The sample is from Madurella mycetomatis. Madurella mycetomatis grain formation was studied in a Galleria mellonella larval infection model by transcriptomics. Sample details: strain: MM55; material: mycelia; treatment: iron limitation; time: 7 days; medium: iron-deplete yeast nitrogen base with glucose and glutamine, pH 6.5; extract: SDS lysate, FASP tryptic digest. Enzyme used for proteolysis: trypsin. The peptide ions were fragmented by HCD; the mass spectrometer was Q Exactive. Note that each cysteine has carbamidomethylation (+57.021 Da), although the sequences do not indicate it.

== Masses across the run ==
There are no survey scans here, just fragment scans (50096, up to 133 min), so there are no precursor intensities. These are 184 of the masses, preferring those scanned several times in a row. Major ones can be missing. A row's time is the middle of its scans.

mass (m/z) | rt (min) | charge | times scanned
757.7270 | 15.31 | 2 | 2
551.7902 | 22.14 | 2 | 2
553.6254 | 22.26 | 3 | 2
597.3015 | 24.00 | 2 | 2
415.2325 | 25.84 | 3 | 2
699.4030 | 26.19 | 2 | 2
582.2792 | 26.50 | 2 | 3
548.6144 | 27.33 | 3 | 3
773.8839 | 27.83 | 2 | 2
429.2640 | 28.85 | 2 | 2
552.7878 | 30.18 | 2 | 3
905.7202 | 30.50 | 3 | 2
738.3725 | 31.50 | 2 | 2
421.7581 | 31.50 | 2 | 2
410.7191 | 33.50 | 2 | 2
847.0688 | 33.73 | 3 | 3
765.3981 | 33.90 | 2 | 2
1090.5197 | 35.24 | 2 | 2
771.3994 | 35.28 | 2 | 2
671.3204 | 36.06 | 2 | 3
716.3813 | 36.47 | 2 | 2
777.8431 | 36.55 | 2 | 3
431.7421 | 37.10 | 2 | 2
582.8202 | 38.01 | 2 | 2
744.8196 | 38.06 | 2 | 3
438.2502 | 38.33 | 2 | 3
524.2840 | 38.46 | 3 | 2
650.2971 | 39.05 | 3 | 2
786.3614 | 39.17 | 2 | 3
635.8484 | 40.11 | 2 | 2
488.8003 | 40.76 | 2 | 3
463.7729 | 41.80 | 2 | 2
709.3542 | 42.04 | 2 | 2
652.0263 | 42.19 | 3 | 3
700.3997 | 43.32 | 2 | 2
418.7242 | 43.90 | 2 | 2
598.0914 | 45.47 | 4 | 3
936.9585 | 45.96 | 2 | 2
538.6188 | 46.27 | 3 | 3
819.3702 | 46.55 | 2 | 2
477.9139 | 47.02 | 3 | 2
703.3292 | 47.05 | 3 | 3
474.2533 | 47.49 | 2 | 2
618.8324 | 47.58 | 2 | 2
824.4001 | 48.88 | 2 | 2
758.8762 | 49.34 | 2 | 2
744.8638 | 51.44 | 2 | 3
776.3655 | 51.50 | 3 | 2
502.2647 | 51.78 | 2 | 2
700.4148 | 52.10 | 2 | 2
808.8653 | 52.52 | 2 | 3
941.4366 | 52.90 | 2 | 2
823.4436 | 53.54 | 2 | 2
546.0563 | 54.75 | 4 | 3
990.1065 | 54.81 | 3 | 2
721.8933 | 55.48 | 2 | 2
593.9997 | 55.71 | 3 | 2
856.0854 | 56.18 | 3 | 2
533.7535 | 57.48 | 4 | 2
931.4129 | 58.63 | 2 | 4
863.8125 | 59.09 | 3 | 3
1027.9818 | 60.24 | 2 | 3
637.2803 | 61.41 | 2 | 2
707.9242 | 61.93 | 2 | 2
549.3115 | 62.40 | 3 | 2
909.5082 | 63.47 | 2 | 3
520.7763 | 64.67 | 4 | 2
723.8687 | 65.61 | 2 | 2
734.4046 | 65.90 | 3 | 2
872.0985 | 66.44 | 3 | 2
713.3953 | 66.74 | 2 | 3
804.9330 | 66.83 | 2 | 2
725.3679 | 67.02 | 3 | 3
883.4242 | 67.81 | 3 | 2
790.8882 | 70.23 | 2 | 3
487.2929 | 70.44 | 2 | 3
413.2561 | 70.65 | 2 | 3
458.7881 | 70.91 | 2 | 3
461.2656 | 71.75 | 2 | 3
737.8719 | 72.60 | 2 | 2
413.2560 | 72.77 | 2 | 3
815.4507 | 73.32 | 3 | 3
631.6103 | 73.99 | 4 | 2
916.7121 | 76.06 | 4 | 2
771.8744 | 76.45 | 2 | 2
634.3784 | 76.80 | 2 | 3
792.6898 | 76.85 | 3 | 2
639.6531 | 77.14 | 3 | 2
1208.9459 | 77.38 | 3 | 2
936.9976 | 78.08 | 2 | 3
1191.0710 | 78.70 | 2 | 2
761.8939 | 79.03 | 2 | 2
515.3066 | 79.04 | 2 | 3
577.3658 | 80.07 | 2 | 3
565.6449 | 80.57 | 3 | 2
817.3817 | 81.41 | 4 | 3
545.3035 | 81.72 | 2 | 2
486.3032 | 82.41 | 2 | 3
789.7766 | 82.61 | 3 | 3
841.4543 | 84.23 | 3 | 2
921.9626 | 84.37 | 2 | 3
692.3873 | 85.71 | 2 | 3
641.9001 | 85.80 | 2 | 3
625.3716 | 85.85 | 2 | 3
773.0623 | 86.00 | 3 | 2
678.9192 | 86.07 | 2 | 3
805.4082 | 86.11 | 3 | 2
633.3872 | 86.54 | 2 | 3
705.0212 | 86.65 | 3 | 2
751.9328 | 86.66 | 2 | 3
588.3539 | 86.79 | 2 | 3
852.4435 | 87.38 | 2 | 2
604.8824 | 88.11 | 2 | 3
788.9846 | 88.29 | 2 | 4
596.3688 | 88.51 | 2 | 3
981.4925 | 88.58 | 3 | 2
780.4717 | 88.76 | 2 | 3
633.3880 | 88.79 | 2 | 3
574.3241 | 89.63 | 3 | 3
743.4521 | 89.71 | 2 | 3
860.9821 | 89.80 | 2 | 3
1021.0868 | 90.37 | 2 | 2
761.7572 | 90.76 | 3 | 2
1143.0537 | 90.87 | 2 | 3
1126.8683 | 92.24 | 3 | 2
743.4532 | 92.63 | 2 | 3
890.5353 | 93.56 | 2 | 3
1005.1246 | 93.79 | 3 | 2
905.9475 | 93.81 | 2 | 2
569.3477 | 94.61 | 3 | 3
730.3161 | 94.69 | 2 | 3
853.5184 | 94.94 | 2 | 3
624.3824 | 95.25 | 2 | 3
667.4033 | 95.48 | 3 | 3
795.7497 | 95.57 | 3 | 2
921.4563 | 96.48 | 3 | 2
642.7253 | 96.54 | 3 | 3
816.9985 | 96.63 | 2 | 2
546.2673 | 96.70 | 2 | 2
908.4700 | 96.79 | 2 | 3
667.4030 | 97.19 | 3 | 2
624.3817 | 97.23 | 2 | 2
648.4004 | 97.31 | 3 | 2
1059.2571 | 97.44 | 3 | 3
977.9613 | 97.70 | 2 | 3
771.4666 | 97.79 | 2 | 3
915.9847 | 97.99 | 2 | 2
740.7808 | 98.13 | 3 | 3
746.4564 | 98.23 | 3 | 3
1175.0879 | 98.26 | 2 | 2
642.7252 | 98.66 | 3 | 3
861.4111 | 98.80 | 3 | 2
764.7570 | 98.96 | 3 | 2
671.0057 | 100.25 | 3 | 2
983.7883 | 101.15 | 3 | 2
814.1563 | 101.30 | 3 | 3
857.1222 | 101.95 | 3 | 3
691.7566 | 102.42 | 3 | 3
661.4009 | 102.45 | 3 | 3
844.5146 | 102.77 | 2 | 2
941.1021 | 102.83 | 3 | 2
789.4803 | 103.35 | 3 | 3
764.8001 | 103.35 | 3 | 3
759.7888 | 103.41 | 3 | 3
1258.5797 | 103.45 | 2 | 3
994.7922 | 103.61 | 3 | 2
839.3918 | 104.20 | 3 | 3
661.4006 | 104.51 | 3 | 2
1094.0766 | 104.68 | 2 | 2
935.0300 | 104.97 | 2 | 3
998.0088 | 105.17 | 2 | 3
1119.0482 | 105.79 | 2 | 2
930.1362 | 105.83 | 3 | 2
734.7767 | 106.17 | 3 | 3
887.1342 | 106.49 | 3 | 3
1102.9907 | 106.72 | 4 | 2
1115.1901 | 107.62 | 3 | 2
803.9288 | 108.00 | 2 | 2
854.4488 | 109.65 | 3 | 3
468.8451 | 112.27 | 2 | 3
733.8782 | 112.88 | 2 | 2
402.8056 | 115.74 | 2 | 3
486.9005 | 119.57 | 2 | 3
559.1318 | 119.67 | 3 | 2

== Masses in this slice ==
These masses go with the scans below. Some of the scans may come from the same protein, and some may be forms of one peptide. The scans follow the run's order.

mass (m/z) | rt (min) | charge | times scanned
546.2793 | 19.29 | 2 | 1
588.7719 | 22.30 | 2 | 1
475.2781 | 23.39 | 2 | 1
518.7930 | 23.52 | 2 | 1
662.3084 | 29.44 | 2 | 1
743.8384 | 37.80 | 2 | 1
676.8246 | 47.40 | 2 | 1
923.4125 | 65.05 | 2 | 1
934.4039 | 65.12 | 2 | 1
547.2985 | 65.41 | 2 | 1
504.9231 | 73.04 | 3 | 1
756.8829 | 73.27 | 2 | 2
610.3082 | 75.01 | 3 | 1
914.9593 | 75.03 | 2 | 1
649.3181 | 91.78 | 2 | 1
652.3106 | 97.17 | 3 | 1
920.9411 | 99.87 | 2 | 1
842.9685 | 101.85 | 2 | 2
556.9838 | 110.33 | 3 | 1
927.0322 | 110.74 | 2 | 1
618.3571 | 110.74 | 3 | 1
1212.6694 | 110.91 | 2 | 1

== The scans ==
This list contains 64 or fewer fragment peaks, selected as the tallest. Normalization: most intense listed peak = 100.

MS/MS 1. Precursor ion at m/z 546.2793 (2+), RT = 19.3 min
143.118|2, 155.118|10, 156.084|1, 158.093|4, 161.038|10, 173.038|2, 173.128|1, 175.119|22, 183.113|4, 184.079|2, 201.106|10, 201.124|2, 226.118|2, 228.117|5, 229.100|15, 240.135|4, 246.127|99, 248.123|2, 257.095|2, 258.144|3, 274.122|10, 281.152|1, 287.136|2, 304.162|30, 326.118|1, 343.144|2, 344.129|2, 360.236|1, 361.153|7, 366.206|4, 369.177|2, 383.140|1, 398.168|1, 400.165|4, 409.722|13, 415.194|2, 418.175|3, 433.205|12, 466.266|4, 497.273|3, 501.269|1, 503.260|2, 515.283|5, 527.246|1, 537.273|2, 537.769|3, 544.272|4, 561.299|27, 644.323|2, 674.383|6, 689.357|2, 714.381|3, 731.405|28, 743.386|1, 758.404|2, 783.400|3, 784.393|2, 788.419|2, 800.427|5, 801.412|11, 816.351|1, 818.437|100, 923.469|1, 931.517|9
Peak labels: y1 175.119; y2 304.162; y3 433.205; y4 561.299; y4^2 281.152; y5 674.383; y6 731.405; y6^2 366.206; y7 818.437; y7^2 409.722; y8 931.517; y8^2 466.266; b2 274.122; b3 361.153; b4 418.175; y1-NH3 158.093; y2-NH3 287.136; y3-H2O 415.194; y4-NH3 544.272; y6-NH3 714.381; y7-H2O 800.427; y7-NH3 801.412; b3-H2O 343.144; b4-H2O 400.165; a2 246.127; parent-H2O^2 537.273; parent-NH3^2 537.769; internal LS-CO 173.128; internal LS-H2O 183.113; internal LS 201.124; internal KE-H2O 240.135; internal KE 258.144
What it could be:
1. CLSGIKEER: high

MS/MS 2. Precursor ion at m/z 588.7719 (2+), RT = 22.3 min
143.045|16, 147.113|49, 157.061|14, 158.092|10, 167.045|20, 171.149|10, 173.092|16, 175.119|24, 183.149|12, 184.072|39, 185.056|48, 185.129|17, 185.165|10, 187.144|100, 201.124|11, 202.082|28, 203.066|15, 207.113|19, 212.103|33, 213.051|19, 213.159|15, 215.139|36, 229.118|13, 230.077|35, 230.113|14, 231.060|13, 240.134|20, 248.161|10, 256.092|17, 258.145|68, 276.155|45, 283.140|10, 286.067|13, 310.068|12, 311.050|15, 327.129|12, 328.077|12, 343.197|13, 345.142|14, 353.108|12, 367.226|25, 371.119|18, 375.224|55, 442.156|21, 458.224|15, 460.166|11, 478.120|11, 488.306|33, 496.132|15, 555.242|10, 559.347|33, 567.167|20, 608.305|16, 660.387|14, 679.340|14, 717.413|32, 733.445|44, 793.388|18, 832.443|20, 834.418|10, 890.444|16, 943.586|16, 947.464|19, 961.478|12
Peak labels: y1 147.113; y2 276.155; y3 375.224; y4 488.306; y5 559.347; y6 660.387; y7 717.413; y8 832.443; y9 947.464; b2 230.077; y2-H2O 258.145; b2-NH3 213.051; b3-NH3 328.077; a2 202.082; internal GTA-H2O 212.103; internal GTA 230.113; internal GTAL 343.197; internal DGTA 345.142
What it could be:
1. NDDDGTALVEK: high

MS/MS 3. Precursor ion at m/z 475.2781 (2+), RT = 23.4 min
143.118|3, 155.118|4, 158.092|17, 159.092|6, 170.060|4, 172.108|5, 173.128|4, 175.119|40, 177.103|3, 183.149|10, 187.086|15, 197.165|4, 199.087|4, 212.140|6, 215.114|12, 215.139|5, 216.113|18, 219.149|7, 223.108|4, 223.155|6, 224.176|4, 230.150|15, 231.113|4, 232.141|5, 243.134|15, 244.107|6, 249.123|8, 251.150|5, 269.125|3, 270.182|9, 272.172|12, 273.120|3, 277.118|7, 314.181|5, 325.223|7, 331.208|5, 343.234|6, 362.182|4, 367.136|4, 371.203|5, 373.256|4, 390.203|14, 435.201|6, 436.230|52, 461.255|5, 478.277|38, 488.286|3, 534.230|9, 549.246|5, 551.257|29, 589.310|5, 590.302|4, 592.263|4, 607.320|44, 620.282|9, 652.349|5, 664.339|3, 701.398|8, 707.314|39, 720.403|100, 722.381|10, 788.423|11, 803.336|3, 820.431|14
Peak labels: y1 175.119; y2 232.141; y3 331.208; y4 478.277; y5 607.320; y6 720.403; b2 230.150; b3 343.234; y1-NH3 158.092; y2-NH3 215.114; y3-NH3 314.181; y4-NH3 461.255; y5-H2O 589.310; b2-H2O 212.140; b3-H2O 325.223; internal LE-CO 215.139; internal LE 243.134; internal EF-CO 249.123; internal EF 277.118; internal LEF 390.203
What it could be:
1. TKLEFVGR: high

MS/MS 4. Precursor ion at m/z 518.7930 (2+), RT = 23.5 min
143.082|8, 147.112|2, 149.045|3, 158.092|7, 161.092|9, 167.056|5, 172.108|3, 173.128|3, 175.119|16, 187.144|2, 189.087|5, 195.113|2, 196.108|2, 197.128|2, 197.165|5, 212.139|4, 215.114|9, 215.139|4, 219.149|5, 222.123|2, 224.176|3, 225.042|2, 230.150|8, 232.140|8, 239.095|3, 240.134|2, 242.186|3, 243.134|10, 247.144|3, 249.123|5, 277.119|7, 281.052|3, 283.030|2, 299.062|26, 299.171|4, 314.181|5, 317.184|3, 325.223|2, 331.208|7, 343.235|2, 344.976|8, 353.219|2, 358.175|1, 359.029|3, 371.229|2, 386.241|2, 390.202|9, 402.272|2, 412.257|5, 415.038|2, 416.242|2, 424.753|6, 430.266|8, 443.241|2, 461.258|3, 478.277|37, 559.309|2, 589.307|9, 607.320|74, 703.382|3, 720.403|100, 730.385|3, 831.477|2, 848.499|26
Relative to scan 3, this peptide measures about 87.03 Da heavier. Shared peaks include that scan's y1, y2, y3, y4, y5 and y6. Moved by the same mass: that scan's b2 to 317.184 (b3 here), b3 to 430.266 (b4 here).
Peak labels: y1 175.119; y2 232.140; y3 331.208; y4 478.277; y5 607.320; y6 720.403; y7 848.499; y7^2 424.753; b2 189.087; b3 317.184; b4 430.266; b5 559.309; y1-NH3 158.092; y2-NH3 215.114; y3-NH3 314.181; y5-H2O 589.307; y6-NH3 703.382; y7-NH3 831.477; y7-NH3^2 416.242; b3-H2O 299.171; b4-H2O 412.257; a2 161.092; a4 402.272; internal TK-H2O 212.139; internal LE-CO 215.139; internal FV-CO 219.149; internal TK 230.150; internal KL 242.186; internal LE 243.134; internal FV 247.144; internal EF-CO 249.123; internal EF 277.119; internal TKL-H2O 325.223; internal TKL 343.235; internal KLE-H2O 353.219; internal KLE 371.229; internal LEF 390.202
What it could be:
1. STKLEFVGR: high

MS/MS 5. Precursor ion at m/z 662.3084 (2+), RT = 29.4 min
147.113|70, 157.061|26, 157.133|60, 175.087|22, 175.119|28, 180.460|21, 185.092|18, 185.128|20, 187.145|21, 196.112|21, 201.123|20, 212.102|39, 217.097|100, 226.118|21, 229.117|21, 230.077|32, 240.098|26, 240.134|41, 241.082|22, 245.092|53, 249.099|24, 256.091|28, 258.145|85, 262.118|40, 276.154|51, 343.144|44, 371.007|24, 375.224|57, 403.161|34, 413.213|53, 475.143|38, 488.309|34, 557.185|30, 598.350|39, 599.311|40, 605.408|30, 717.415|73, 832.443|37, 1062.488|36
Compared with scan 2, the neutral mass is about 147.07 Da heavier. The peaks in common include scan 2's y1, y2, y3, y4, y7 and y8.
Peak labels: y1 147.113; y2 276.154; y3 375.224; y4 488.309; y7 717.415; y8 832.443; y10 1062.488; b2 262.118; y2-H2O 258.145; b2-NH3 245.092; b4-NH3 475.143
What it could be:
1. FNDDDGTALVEK: high

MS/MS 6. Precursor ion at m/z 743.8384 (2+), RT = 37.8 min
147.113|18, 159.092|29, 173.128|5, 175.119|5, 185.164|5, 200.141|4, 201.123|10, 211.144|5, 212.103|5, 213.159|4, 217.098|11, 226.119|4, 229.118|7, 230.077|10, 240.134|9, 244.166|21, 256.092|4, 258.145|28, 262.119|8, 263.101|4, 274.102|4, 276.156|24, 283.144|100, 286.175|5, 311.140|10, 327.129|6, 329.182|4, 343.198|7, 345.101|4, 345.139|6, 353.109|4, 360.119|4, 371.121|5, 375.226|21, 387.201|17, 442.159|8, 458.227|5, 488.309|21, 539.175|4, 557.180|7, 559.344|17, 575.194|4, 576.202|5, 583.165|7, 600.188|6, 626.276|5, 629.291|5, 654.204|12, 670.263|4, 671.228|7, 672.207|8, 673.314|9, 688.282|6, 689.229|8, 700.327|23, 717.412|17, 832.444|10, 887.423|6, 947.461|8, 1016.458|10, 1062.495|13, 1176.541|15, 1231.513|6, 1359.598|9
Against scan 5, the neutral mass is about 163.06 Da heavier. The peaks in common include that scan's y1, y2, y3, y4, y7, y8 and y10.
Peak labels: y1 147.113; y2 276.156; y3 375.226; y4 488.309; y5 559.344; y7 717.412; y8 832.444; y9 947.461; y10 1062.495; y11 1176.541; b2 311.140; y2-H2O 258.145; a2 283.144; internal LV-CO 185.164; internal VE-CO 201.123; internal LV 213.159; internal VE 229.118; internal ND 230.077; internal DGT-H2O 256.092; internal FN 262.119; internal DGT 274.102; internal TAL 286.175; internal GTAL 343.198; internal NDD 345.101; internal DGTA 345.139
What it could be:
1. YFNDDDGTALVEK: high

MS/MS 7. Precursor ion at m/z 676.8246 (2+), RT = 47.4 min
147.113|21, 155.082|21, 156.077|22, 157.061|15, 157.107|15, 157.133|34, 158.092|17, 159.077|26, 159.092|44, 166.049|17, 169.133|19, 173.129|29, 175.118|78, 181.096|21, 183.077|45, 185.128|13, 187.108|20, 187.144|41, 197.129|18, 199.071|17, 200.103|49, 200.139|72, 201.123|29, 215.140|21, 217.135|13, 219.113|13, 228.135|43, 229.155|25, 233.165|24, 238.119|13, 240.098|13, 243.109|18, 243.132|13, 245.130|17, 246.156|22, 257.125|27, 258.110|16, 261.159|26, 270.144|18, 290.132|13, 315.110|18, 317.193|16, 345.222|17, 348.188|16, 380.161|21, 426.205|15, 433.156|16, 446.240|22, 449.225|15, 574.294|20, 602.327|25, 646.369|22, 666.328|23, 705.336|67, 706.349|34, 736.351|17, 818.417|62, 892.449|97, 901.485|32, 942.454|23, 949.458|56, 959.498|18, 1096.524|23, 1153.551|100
Peak labels: y1 175.118; y2 246.156; y3 317.193; y4 446.240; y5 574.294; y6 705.336; y7 818.417; y8 949.458; y9 1096.524; y10 1153.551; b2 200.103; b3 257.125; y1-H2O 157.107; y1-NH3 158.092; b2-NH3 183.077; b3-NH3 240.098
What it could be:
1. AQGFMLMQEAAR: high

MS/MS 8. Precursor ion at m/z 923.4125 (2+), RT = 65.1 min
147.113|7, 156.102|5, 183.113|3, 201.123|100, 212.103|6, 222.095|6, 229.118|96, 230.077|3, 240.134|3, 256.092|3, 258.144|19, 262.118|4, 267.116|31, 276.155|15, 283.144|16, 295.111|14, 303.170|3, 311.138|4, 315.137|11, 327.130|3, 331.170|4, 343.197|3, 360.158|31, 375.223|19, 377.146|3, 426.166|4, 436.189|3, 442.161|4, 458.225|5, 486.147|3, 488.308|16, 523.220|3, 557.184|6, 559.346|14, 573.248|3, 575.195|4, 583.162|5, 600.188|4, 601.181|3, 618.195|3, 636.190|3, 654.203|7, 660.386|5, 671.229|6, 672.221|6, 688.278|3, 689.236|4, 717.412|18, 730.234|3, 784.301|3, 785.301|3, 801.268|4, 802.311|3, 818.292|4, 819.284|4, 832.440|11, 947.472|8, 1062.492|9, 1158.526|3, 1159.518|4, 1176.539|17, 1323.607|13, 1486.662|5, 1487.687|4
Compared with scan 6, the neutral mass is about 359.15 Da heavier. Recurring here: that scan's y3, y4, y5, y7, y8, y9, y10 and y11.
Peak labels: y1 147.113; y2 276.155; y3 375.223; y4 488.308; y5 559.346; y6 660.386; y7 717.412; y8 832.440; y9 947.472; y10 1062.492; y11 1176.539; y12 1323.607; y13 1486.662; b2 229.118; b3 360.158; b4 523.220; y2-H2O 258.144; y11-H2O 1158.526; y11-NH3 1159.518; a2 201.123; internal ND 230.077; internal FN 262.118; internal MY-CO 267.116; internal YF-CO 283.144; internal MY 295.111; internal YF 311.138; internal GTAL 343.197; internal FND 377.146
What it could be:
1. DIMYFNDDDGTALVEK: high

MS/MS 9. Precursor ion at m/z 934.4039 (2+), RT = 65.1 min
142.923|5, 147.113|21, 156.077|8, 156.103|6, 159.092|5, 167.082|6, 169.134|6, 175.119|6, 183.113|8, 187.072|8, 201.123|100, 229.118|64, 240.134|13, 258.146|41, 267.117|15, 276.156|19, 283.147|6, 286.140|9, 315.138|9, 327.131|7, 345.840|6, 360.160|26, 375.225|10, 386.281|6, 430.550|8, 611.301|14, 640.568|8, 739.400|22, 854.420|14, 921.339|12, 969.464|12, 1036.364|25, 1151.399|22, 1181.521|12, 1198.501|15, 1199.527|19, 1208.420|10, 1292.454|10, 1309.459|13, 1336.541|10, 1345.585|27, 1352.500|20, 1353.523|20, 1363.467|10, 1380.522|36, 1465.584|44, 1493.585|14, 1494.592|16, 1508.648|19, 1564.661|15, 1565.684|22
Relative to scan 8, the neutral mass is about 21.98 Da heavier. Recurring here: that scan's b2, b3, y1, y2 and y3. Shifted by that mass: scan 8's y11 to 1198.501, y12 to 1345.585, y13 to 1508.648.
Peak labels: y1 147.113; y2 276.156; y3 375.225; y11 1198.501; y12 1345.585; y13 1508.648; b2 229.118; b3 360.160; b7 921.339; b8 1036.364; b9 1151.399; b10 1208.420; b11 1309.459; b12 1380.522; b13 1493.585; y2-H2O 258.146; b11-NH3 1292.454; b12-NH3 1363.467; a2 201.123; a12 1352.500; a13 1465.584; b13 13C 1494.592
What it could be:
1. DIMYFNDDDGTALVEK + a sodium ion in place of a proton (+21.982 Da) (site open): fairly high

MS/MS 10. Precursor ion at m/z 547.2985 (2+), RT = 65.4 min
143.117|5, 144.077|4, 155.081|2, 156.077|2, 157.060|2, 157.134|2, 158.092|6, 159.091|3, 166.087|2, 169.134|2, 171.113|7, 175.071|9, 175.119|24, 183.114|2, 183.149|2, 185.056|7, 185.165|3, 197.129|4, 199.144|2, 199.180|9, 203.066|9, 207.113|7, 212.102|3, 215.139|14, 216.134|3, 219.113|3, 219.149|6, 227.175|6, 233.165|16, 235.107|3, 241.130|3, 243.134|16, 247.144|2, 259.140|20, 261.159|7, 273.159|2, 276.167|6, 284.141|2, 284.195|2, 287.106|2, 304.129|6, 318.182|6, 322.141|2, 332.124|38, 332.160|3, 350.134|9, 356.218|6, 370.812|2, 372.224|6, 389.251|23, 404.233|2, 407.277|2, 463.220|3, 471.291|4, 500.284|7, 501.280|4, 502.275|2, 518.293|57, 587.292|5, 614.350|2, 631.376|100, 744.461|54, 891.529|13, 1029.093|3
Peak labels: y1 175.119; y2 276.167; y3 389.251; y4 518.293; y5 631.376; y6 744.461; y7 891.529; b2 203.066; b3 350.134; b4 463.220; y1-NH3 158.092; y2-NH3 259.140; y3-NH3 372.224; y4-H2O 500.284; y5-NH3 614.350; b2-H2O 185.056; b3-H2O 332.124; a2 175.071; a3 322.141; internal IT-H2O 197.129; internal LI-CO 199.180; internal SF-CO 207.113; internal IT 215.139; internal LI 227.175; internal FL-CO 233.165; internal SF 235.107; internal IE 243.134; internal FL 261.159; internal LIE 356.218
What it could be:
1. DSFLIEITR: high

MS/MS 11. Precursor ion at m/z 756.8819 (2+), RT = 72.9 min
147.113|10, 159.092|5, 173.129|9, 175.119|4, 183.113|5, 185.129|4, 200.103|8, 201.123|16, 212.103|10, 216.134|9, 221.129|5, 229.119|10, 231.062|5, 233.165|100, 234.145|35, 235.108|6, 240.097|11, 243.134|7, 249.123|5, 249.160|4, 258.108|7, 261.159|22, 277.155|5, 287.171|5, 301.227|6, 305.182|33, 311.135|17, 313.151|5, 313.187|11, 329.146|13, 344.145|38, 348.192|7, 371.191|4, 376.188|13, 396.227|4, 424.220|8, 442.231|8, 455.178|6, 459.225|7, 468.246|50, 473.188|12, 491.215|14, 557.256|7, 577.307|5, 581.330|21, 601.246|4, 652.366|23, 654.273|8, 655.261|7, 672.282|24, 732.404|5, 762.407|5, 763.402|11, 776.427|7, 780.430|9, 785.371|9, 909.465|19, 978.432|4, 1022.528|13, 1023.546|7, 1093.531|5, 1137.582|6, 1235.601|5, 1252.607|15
Peak labels: y1 147.113; y2 234.145; y3 305.182; y4 468.246; y5 581.330; y6 652.366; y7 780.430; y8 909.465; y10 1137.582; y11 1252.607; b2 261.159; b3 376.188; b4 491.215; y2-H2O 216.134; y3-H2O 287.171; y7-NH3 763.402; a2 233.165; a3 348.192; internal AL 185.129; internal QA 200.103; internal LD-CO 201.123; internal LD 229.119; internal DD 231.062; internal YA 235.108; internal EQ-H2O 240.097; internal LE 243.134; internal LY-CO 249.160; internal EQ 258.108; internal LY 277.155; internal EQA-H2O 311.135; internal QAL 313.187; internal EQA 329.146; internal LDD 344.145; internal LEQ 371.191; internal LEQA 442.231; internal DDLE 473.188
What it could be:
1. FLDDLEQALYASK: high

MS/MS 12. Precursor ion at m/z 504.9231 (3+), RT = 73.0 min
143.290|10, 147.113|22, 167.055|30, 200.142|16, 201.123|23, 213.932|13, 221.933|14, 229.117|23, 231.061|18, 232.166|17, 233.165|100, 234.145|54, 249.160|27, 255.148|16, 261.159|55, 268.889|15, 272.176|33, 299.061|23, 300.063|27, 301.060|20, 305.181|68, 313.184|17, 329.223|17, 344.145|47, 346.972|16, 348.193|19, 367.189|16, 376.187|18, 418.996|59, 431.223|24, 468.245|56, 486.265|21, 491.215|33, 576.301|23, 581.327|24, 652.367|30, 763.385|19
The same neutral mass as scan 11, in a different charge state and at about the same time. Recurring here: scan 11's b3, b4, y1, y2, y3, y4, y5 and y6.
Peak labels: y1 147.113; y2 234.145; y3 305.181; y4 468.245; y5 581.327; y6 652.367; b2 261.159; b3 376.187; b4 491.215; a2 233.165; a3 348.193; internal LD-CO 201.123; internal LD 229.117; internal DD 231.061; internal QAL 313.184; internal LDD 344.145
What it could be:
1. FLDDLEQALYASK: high

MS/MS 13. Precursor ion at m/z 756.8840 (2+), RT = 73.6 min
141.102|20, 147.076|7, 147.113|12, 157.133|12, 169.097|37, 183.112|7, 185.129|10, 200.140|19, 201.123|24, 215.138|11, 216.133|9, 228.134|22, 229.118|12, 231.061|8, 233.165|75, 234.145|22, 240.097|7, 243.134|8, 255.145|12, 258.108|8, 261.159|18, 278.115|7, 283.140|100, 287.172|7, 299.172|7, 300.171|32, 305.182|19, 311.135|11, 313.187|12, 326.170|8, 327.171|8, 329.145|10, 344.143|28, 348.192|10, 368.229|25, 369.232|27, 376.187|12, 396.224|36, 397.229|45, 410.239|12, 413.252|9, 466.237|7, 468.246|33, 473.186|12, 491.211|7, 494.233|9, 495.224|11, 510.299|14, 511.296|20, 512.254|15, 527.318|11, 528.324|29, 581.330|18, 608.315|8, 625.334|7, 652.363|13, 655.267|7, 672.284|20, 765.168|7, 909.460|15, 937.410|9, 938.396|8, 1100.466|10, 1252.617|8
Same precursor as scan 11. The peaks in common include that scan's y1, y2, y3, y4, y5, y6, y8 and y11.
Peak labels: y1 147.113; y2 234.145; y3 305.182; y4 468.246; y5 581.330; y6 652.363; y8 909.460; y11 1252.617; b2 261.159; b3 376.187; b4 491.211; y2-H2O 216.133; y3-H2O 287.172; a2 233.165; a3 348.192; internal EQA-H2O 311.135; internal QAL 313.187; internal EQA 329.145; internal LDD 344.143; internal DDLE 473.186
What it could be:
1. FLDDLEQALYASK: high

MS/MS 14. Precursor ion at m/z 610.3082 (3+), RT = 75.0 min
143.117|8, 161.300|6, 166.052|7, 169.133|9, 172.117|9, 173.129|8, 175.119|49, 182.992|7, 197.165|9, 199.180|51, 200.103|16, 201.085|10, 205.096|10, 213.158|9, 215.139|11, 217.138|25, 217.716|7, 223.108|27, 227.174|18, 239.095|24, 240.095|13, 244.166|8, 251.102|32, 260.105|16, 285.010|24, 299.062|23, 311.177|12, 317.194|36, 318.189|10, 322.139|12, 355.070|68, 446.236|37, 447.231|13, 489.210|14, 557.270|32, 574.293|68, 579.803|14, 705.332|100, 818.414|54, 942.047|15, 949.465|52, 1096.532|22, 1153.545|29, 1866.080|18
Relative to scan 7, this peptide measures about 476.27 Da heavier. Shared peaks include that scan's y3, y4, y5, y6, y7, y8, y9 and y10.
Peak labels: y1 175.119; y3 317.194; y4 446.236; y5 574.293; y6 705.332; y7 818.414; y8 949.465; y9 1096.532; y10 1153.545; b2 227.174; y5-NH3 557.270; a2 199.180; internal AQ 200.103; internal EA 201.085; internal GF 205.096; internal SY-CO 223.108; internal SY 251.102; internal MQ 260.105; internal SYA 322.139
What it could be:
1. IISYAQGFMLMQEAAR: high

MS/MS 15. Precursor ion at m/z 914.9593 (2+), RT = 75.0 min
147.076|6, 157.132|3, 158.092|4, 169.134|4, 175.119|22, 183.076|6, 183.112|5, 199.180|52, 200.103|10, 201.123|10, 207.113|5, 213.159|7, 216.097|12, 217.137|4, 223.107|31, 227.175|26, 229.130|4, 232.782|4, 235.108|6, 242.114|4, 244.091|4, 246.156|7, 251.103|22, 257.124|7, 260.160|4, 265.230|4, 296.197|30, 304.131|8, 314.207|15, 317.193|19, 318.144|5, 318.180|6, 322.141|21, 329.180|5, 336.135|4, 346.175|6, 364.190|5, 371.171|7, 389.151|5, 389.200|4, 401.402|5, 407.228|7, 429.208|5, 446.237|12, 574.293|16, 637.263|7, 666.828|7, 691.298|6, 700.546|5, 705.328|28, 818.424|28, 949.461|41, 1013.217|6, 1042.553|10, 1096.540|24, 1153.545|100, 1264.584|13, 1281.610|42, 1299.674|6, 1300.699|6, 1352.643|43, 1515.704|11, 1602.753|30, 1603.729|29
The same neutral mass as scan 14, in a different charge state and at about the same time. Shared peaks include that scan's y3, y4, y5, y6, y7, y8, y9 and y10.
Peak labels: y1 175.119; y2 246.156; y3 317.193; y4 446.237; y5 574.293; y6 705.328; y7 818.424; y8 949.461; y9 1096.540; y10 1153.545; y11 1281.610; y12 1352.643; y13 1515.704; y14 1602.753; b2 227.175; b3 314.207; y1-NH3 158.092; y2-NH3 229.130; y4-NH3 429.208; y11-NH3 1264.584; b3-H2O 296.197; a2 199.180; internal IS-H2O 183.112; internal AQ 200.103; internal IS 201.123; internal YA-CO 207.113; internal SY-CO 223.107; internal YA 235.108; internal SY 251.103; internal AQG 257.124; internal SYA-H2O 304.131; internal SYA 322.141; internal GFM 336.135; internal ISY-H2O 346.175; internal ISY 364.190; internal MQE 389.151
What it could be:
1. IISYAQGFMLMQEAAR: high

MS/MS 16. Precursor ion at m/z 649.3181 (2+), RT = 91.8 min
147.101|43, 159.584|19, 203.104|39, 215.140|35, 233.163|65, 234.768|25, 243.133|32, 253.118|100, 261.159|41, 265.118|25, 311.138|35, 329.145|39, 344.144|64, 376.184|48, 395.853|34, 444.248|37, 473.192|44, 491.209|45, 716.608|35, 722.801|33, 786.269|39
Relative to scan 12, this peptide measures about 215.13 Da lighter. The peaks in common include that scan's b2, b3 and b4. Shifted by that mass: that scan's y4 to 253.118 (y2 here).
Peak labels: y2 253.118; b2 261.159; b3 376.184; b4 491.209; a2 233.163; internal EQA-H2O 311.138; internal EQA 329.145; internal LDD 344.144
What it could be:
1. FLDDLEQALYA: medium

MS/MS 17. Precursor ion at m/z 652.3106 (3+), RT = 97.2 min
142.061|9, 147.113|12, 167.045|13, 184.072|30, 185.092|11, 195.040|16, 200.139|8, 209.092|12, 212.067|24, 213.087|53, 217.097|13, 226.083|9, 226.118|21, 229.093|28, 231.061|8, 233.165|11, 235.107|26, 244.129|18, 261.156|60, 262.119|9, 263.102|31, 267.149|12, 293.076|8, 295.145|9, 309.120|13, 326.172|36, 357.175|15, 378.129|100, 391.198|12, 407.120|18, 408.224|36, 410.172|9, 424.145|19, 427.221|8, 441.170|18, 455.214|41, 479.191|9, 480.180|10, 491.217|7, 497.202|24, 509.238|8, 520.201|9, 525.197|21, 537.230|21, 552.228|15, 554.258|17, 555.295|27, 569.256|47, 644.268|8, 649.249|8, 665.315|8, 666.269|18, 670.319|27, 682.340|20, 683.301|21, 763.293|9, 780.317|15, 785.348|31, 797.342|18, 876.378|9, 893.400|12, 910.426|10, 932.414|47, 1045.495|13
Peak labels: y1 147.113; y2 261.156; y3 408.224; y4 555.295; y5 670.319; y6 785.348; y7 932.414; y8 1045.495; b2 229.093; b4 441.170; b5 554.258; b6 683.301; b7 797.342; b8 910.426; y2-NH3 244.129; y3-NH3 391.198; b2-NH3 212.067; b3-NH3 309.120; b4-NH3 424.145; b5-NH3 537.230; b6-NH3 666.269; b7-NH3 780.317; b8-NH3 893.400; internal PD-CO 185.092; internal PD 213.087; internal DD 231.061; internal FD-CO 235.107; internal FN 262.119; internal FD 263.102; internal FF-CO 267.149; internal FF 295.145; internal PDL 326.172; internal LEN 357.175; internal FDD 378.129; internal DFF 410.172; internal PDLE 455.214; internal LFDD 491.217; internal FDDF 525.197; internal PDLEN 569.256; internal PDLENL 682.340
What it could be:
1. NNPDLENLLFDDFFNK: high

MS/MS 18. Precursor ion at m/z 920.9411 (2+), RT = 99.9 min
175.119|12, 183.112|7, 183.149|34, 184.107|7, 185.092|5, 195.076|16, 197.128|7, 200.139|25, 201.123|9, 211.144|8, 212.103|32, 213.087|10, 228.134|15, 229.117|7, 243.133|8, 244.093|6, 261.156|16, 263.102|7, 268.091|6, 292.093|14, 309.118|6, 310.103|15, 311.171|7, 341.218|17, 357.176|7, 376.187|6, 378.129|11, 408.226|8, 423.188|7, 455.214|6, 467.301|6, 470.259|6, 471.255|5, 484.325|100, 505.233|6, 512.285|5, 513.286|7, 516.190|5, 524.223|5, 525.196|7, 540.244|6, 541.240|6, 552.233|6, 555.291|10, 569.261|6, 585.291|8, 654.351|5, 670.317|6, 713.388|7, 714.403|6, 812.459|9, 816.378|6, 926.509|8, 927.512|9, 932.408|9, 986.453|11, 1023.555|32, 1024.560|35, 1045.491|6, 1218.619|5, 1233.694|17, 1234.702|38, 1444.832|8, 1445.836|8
Against scan 17, the neutral mass is about 114.04 Da lighter. Recurring here: scan 17's y2, y3, y4, y5, y7 and y8. Moved by the same mass: that scan's b6 to 569.261 (b5 here).
Peak labels: y2 261.156; y3 408.226; y4 555.291; y5 670.317; y7 932.408; y8 1045.491; b2 212.103; b5 569.261; b2-NH3 195.076; b3-H2O 309.118; b3-NH3 310.103; b4-NH3 423.188; b5-NH3 552.233; a2 184.107
What it could be:
1. NPDLENLLFDDFFNK: high

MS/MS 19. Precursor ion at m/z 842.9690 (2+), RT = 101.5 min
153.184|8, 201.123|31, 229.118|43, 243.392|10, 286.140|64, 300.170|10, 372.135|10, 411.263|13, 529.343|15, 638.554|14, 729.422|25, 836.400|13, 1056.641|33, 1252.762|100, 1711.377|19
Peak labels: y5 529.343; y7 729.422; y10 1056.641; y12 1252.762; b2 229.118; b3 286.140; a2 201.123; internal PVTL 411.263
What it could be:
1. DLGM(ox)PVTLIAEAVLAR: fairly high

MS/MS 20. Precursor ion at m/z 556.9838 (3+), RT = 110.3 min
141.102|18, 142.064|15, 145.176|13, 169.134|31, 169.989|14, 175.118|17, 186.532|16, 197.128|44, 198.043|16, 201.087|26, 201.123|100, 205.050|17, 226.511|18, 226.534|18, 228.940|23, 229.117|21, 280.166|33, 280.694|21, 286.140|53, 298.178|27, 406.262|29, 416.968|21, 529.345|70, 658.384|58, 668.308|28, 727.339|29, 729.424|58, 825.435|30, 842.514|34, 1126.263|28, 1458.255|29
Relative to scan 19, the neutral mass is about 15.99 Da lighter. Shared peaks include scan 19's b2, b3, y5 and y7.
Peak labels: y1 175.118; y5 529.345; y6 658.384; y7 729.424; y8 842.514; b2 229.117; b3 286.140; a2 201.123; internal PV-CO 169.134; internal PV 197.128; internal AE 201.087; internal PVT-H2O 280.166; internal PVT 298.178
What it could be:
1. DLGMPVTLIAEAVLAR: fairly high

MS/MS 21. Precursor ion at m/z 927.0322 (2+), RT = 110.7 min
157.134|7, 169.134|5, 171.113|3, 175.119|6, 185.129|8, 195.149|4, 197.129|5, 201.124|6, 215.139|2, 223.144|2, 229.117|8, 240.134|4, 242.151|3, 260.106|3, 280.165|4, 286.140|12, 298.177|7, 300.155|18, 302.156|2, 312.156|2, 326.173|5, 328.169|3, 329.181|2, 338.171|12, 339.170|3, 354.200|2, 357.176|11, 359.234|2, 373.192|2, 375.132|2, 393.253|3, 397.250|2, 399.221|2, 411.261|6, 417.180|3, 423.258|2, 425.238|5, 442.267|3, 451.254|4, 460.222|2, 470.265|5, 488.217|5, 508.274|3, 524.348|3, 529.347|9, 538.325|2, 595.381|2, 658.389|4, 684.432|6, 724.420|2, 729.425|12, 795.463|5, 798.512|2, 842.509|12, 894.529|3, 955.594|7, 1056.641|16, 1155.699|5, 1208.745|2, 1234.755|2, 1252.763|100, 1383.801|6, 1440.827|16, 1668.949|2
Relative to scan 20, this peptide measures about 184.12 Da heavier. Shared peaks include that scan's y1, y5, y6, y7 and y8. Moved by the same mass: scan 20's b3 to 470.265 (b5 here).
Peak labels: y1 175.119; y5 529.347; y6 658.389; y7 729.425; y8 842.509; y9 955.594; y10 1056.641; y11 1155.699; y12 1252.763; y13 1383.801; y14 1440.827; y16 1668.949; b2 185.129; b3 300.155; b5 470.265; y12-H2O 1234.755; a2 157.134; a5 442.267; internal PV-CO 169.134; internal LG 171.113; internal PV 197.129; internal VT 201.124; internal TL 215.139; internal LD 229.117; internal PVT-H2O 280.165; internal DLG 286.140; internal PVT 298.177; internal LGM 302.156; internal MPV 328.169; internal LDLG 399.221; internal PVTL 411.261; internal DLGM 417.180; internal PVTLI 524.348; internal PVTLIA 595.381
What it could be:
1. ALDLGMPVTLIAEAVLAR: high

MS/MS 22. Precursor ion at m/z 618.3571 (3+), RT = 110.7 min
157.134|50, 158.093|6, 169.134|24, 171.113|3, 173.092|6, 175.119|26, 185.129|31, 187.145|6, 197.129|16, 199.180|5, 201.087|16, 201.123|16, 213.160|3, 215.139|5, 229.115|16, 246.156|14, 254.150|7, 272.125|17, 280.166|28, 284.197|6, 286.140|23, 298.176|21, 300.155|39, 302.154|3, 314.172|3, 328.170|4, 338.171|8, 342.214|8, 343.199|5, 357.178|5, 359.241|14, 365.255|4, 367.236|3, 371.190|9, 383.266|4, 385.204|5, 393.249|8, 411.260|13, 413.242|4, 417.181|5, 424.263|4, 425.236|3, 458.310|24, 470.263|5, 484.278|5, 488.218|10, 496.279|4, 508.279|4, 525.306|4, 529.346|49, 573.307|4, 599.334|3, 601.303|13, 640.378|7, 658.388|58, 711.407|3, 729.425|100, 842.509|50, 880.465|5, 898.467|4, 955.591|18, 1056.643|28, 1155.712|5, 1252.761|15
The same neutral mass as scan 21, at another charge and at about the same time. Recurring here: scan 21's y5, y6, y7, y8, y9, y10, y11 and y12.
Peak labels: y1 175.119; y2 246.156; y3 359.241; y4 458.310; y5 529.346; y6 658.388; y7 729.425; y8 842.509; y9 955.591; y10 1056.643; y11 1155.712; y12 1252.761; b2 185.129; b3 300.155; b4 413.242; b5 470.263; b6 601.303; b9 898.467; y1-NH3 158.093; y3-NH3 342.214; y6-H2O 640.378; b9-H2O 880.465; a2 157.134; a6 573.307; internal PV-CO 169.134; internal LG 171.113; internal AE-CO 173.092; internal TL-CO 187.145; internal PV 197.129; internal AE 201.087; internal VT 201.123; internal VL 213.160; internal TL 215.139; internal AEA 272.125; internal PVT-H2O 280.166; internal AVL 284.197; internal DLG 286.140; internal PVT 298.176; internal LGM 302.154; internal IAE 314.172; internal MPV 328.170; internal AEAV 371.190; internal PVTL 411.260; internal DLGM 417.181
What it could be:
1. ALDLGMPVTLIAEAVLAR: high

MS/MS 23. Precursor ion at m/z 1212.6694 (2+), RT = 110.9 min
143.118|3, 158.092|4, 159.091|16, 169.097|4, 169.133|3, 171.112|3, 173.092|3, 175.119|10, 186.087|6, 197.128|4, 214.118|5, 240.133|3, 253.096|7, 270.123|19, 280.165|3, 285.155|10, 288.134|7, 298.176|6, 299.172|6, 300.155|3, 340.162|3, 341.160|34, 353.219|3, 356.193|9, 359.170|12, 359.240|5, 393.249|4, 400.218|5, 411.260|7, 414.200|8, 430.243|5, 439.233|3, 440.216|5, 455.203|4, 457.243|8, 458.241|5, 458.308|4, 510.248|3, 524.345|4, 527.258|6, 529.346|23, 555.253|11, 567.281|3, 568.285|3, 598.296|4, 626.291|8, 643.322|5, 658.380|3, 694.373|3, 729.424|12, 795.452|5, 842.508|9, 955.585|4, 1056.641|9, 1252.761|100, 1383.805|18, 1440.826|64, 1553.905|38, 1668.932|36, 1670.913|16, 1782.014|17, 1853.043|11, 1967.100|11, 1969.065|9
Compared with scan 21, the neutral mass is about 571.27 Da heavier. The peaks in common include scan 21's y7, y8, y9, y10, y12, y13, y14 and y16.
Peak labels: y1 175.119; y3 359.240; y4 458.308; y5 529.346; y6 658.380; y7 729.424; y8 842.508; y9 955.585; y10 1056.641; y12 1252.761; y13 1383.805; y14 1440.826; y15 1553.905; y16 1668.932; y17 1782.014; y18 1853.043; y19 1967.100; b2 288.134; b3 359.170; b4 458.241; b6 643.322; y1-NH3 158.092; b2-H2O 270.123; b3-H2O 341.160; b5-NH3 555.253; b6-NH3 626.291; a4 430.243; internal AV-CO 143.118; internal PV-CO 169.133; internal AV 171.112; internal TA 173.092; internal NA 186.087; internal PV 197.128; internal VN 214.118; internal PVT-H2O 280.165; internal AVN 285.155; internal PVT 298.176; internal NAL 299.172; internal ALD 300.155; internal AVNA 356.193; internal PVTL 411.260; internal NALD 414.200; internal PVTLI 524.345; immonium W 159.091
What it could be:
1. WTAVNALDLGMPVTLIAEAVLAR: high

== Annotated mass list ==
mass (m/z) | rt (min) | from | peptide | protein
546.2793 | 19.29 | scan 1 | CLSGIKEER | 6-phosphogluconate dehydrogenase, decarboxylating (A0A175W9A6)
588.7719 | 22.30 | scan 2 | NDDDGTALVEK | 6-phosphogluconate dehydrogenase, decarboxylating (A0A175W9A6)
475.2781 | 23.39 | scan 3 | TKLEFVGR | 6-phosphogluconate dehydrogenase, decarboxylating (A0A175W9A6)
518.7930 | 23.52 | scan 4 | STKLEFVGR | 6-phosphogluconate dehydrogenase, decarboxylating (A0A175W9A6)
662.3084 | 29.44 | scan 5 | FNDDDGTALVEK | 6-phosphogluconate dehydrogenase, decarboxylating (A0A175W9A6)
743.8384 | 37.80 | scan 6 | YFNDDDGTALVEK | 6-phosphogluconate dehydrogenase, decarboxylating (A0A175W9A6)
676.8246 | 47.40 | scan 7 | AQGFMLMQEAAR | 6-phosphogluconate dehydrogenase, decarboxylating (A0A175W9A6)
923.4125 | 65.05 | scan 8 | DIMYFNDDDGTALVEK | 6-phosphogluconate dehydrogenase, decarboxylating (A0A175W9A6)
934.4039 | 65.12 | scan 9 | DIMYFNDDDGTALVEK plus a sodium ion in place of a proton (+21.982 Da), site not determined | 6-phosphogluconate dehydrogenase, decarboxylating (A0A175W9A6)
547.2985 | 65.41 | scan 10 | DSFLIEITR | 6-phosphogluconate dehydrogenase, decarboxylating (A0A175W9A6)
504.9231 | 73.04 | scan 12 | FLDDLEQALYASK | 6-phosphogluconate dehydrogenase, decarboxylating (A0A175W9A6)
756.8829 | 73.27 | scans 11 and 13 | FLDDLEQALYASK | 6-phosphogluconate dehydrogenase, decarboxylating (A0A175W9A6)
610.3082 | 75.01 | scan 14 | IISYAQGFMLMQEAAR | 6-phosphogluconate dehydrogenase, decarboxylating (A0A175W9A6)
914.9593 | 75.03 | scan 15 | IISYAQGFMLMQEAAR | 6-phosphogluconate dehydrogenase, decarboxylating (A0A175W9A6)
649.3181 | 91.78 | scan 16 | FLDDLEQALYA (uncertain) | 6-phosphogluconate dehydrogenase, decarboxylating (A0A175W9A6), if the peptide is right
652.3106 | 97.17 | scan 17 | NNPDLENLLFDDFFNK | 6-phosphogluconate dehydrogenase, decarboxylating (A0A175W9A6)
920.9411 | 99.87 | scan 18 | NPDLENLLFDDFFNK | 6-phosphogluconate dehydrogenase, decarboxylating (A0A175W9A6)
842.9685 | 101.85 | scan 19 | DLGM(ox)PVTLIAEAVLAR | 6-phosphogluconate dehydrogenase, decarboxylating (A0A175W9A6)
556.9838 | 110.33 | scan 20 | DLGMPVTLIAEAVLAR | 6-phosphogluconate dehydrogenase, decarboxylating (A0A175W9A6)
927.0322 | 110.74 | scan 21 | ALDLGMPVTLIAEAVLAR | 6-phosphogluconate dehydrogenase, decarboxylating (A0A175W9A6)
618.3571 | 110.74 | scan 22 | ALDLGMPVTLIAEAVLAR | 6-phosphogluconate dehydrogenase, decarboxylating (A0A175W9A6)
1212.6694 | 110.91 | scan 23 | WTAVNALDLGMPVTLIAEAVLAR | 6-phosphogluconate dehydrogenase, decarboxylating (A0A175W9A6)

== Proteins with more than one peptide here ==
- Scans 1, 2, 3, 4, 5, 6, 7, 8, 9, 10, 11, 12, 13, 14, 15, 17, 18, 19, 20, 21, 22 and 23: 16 peptides of 6-phosphogluconate dehydrogenase, decarboxylating (MMYC01_202866, A0A175W9A6). These scans cover residues 257-281, 294-325, 329-337, 348-376 and 411-426 of its 519 residues. Scan 16 may belong here too.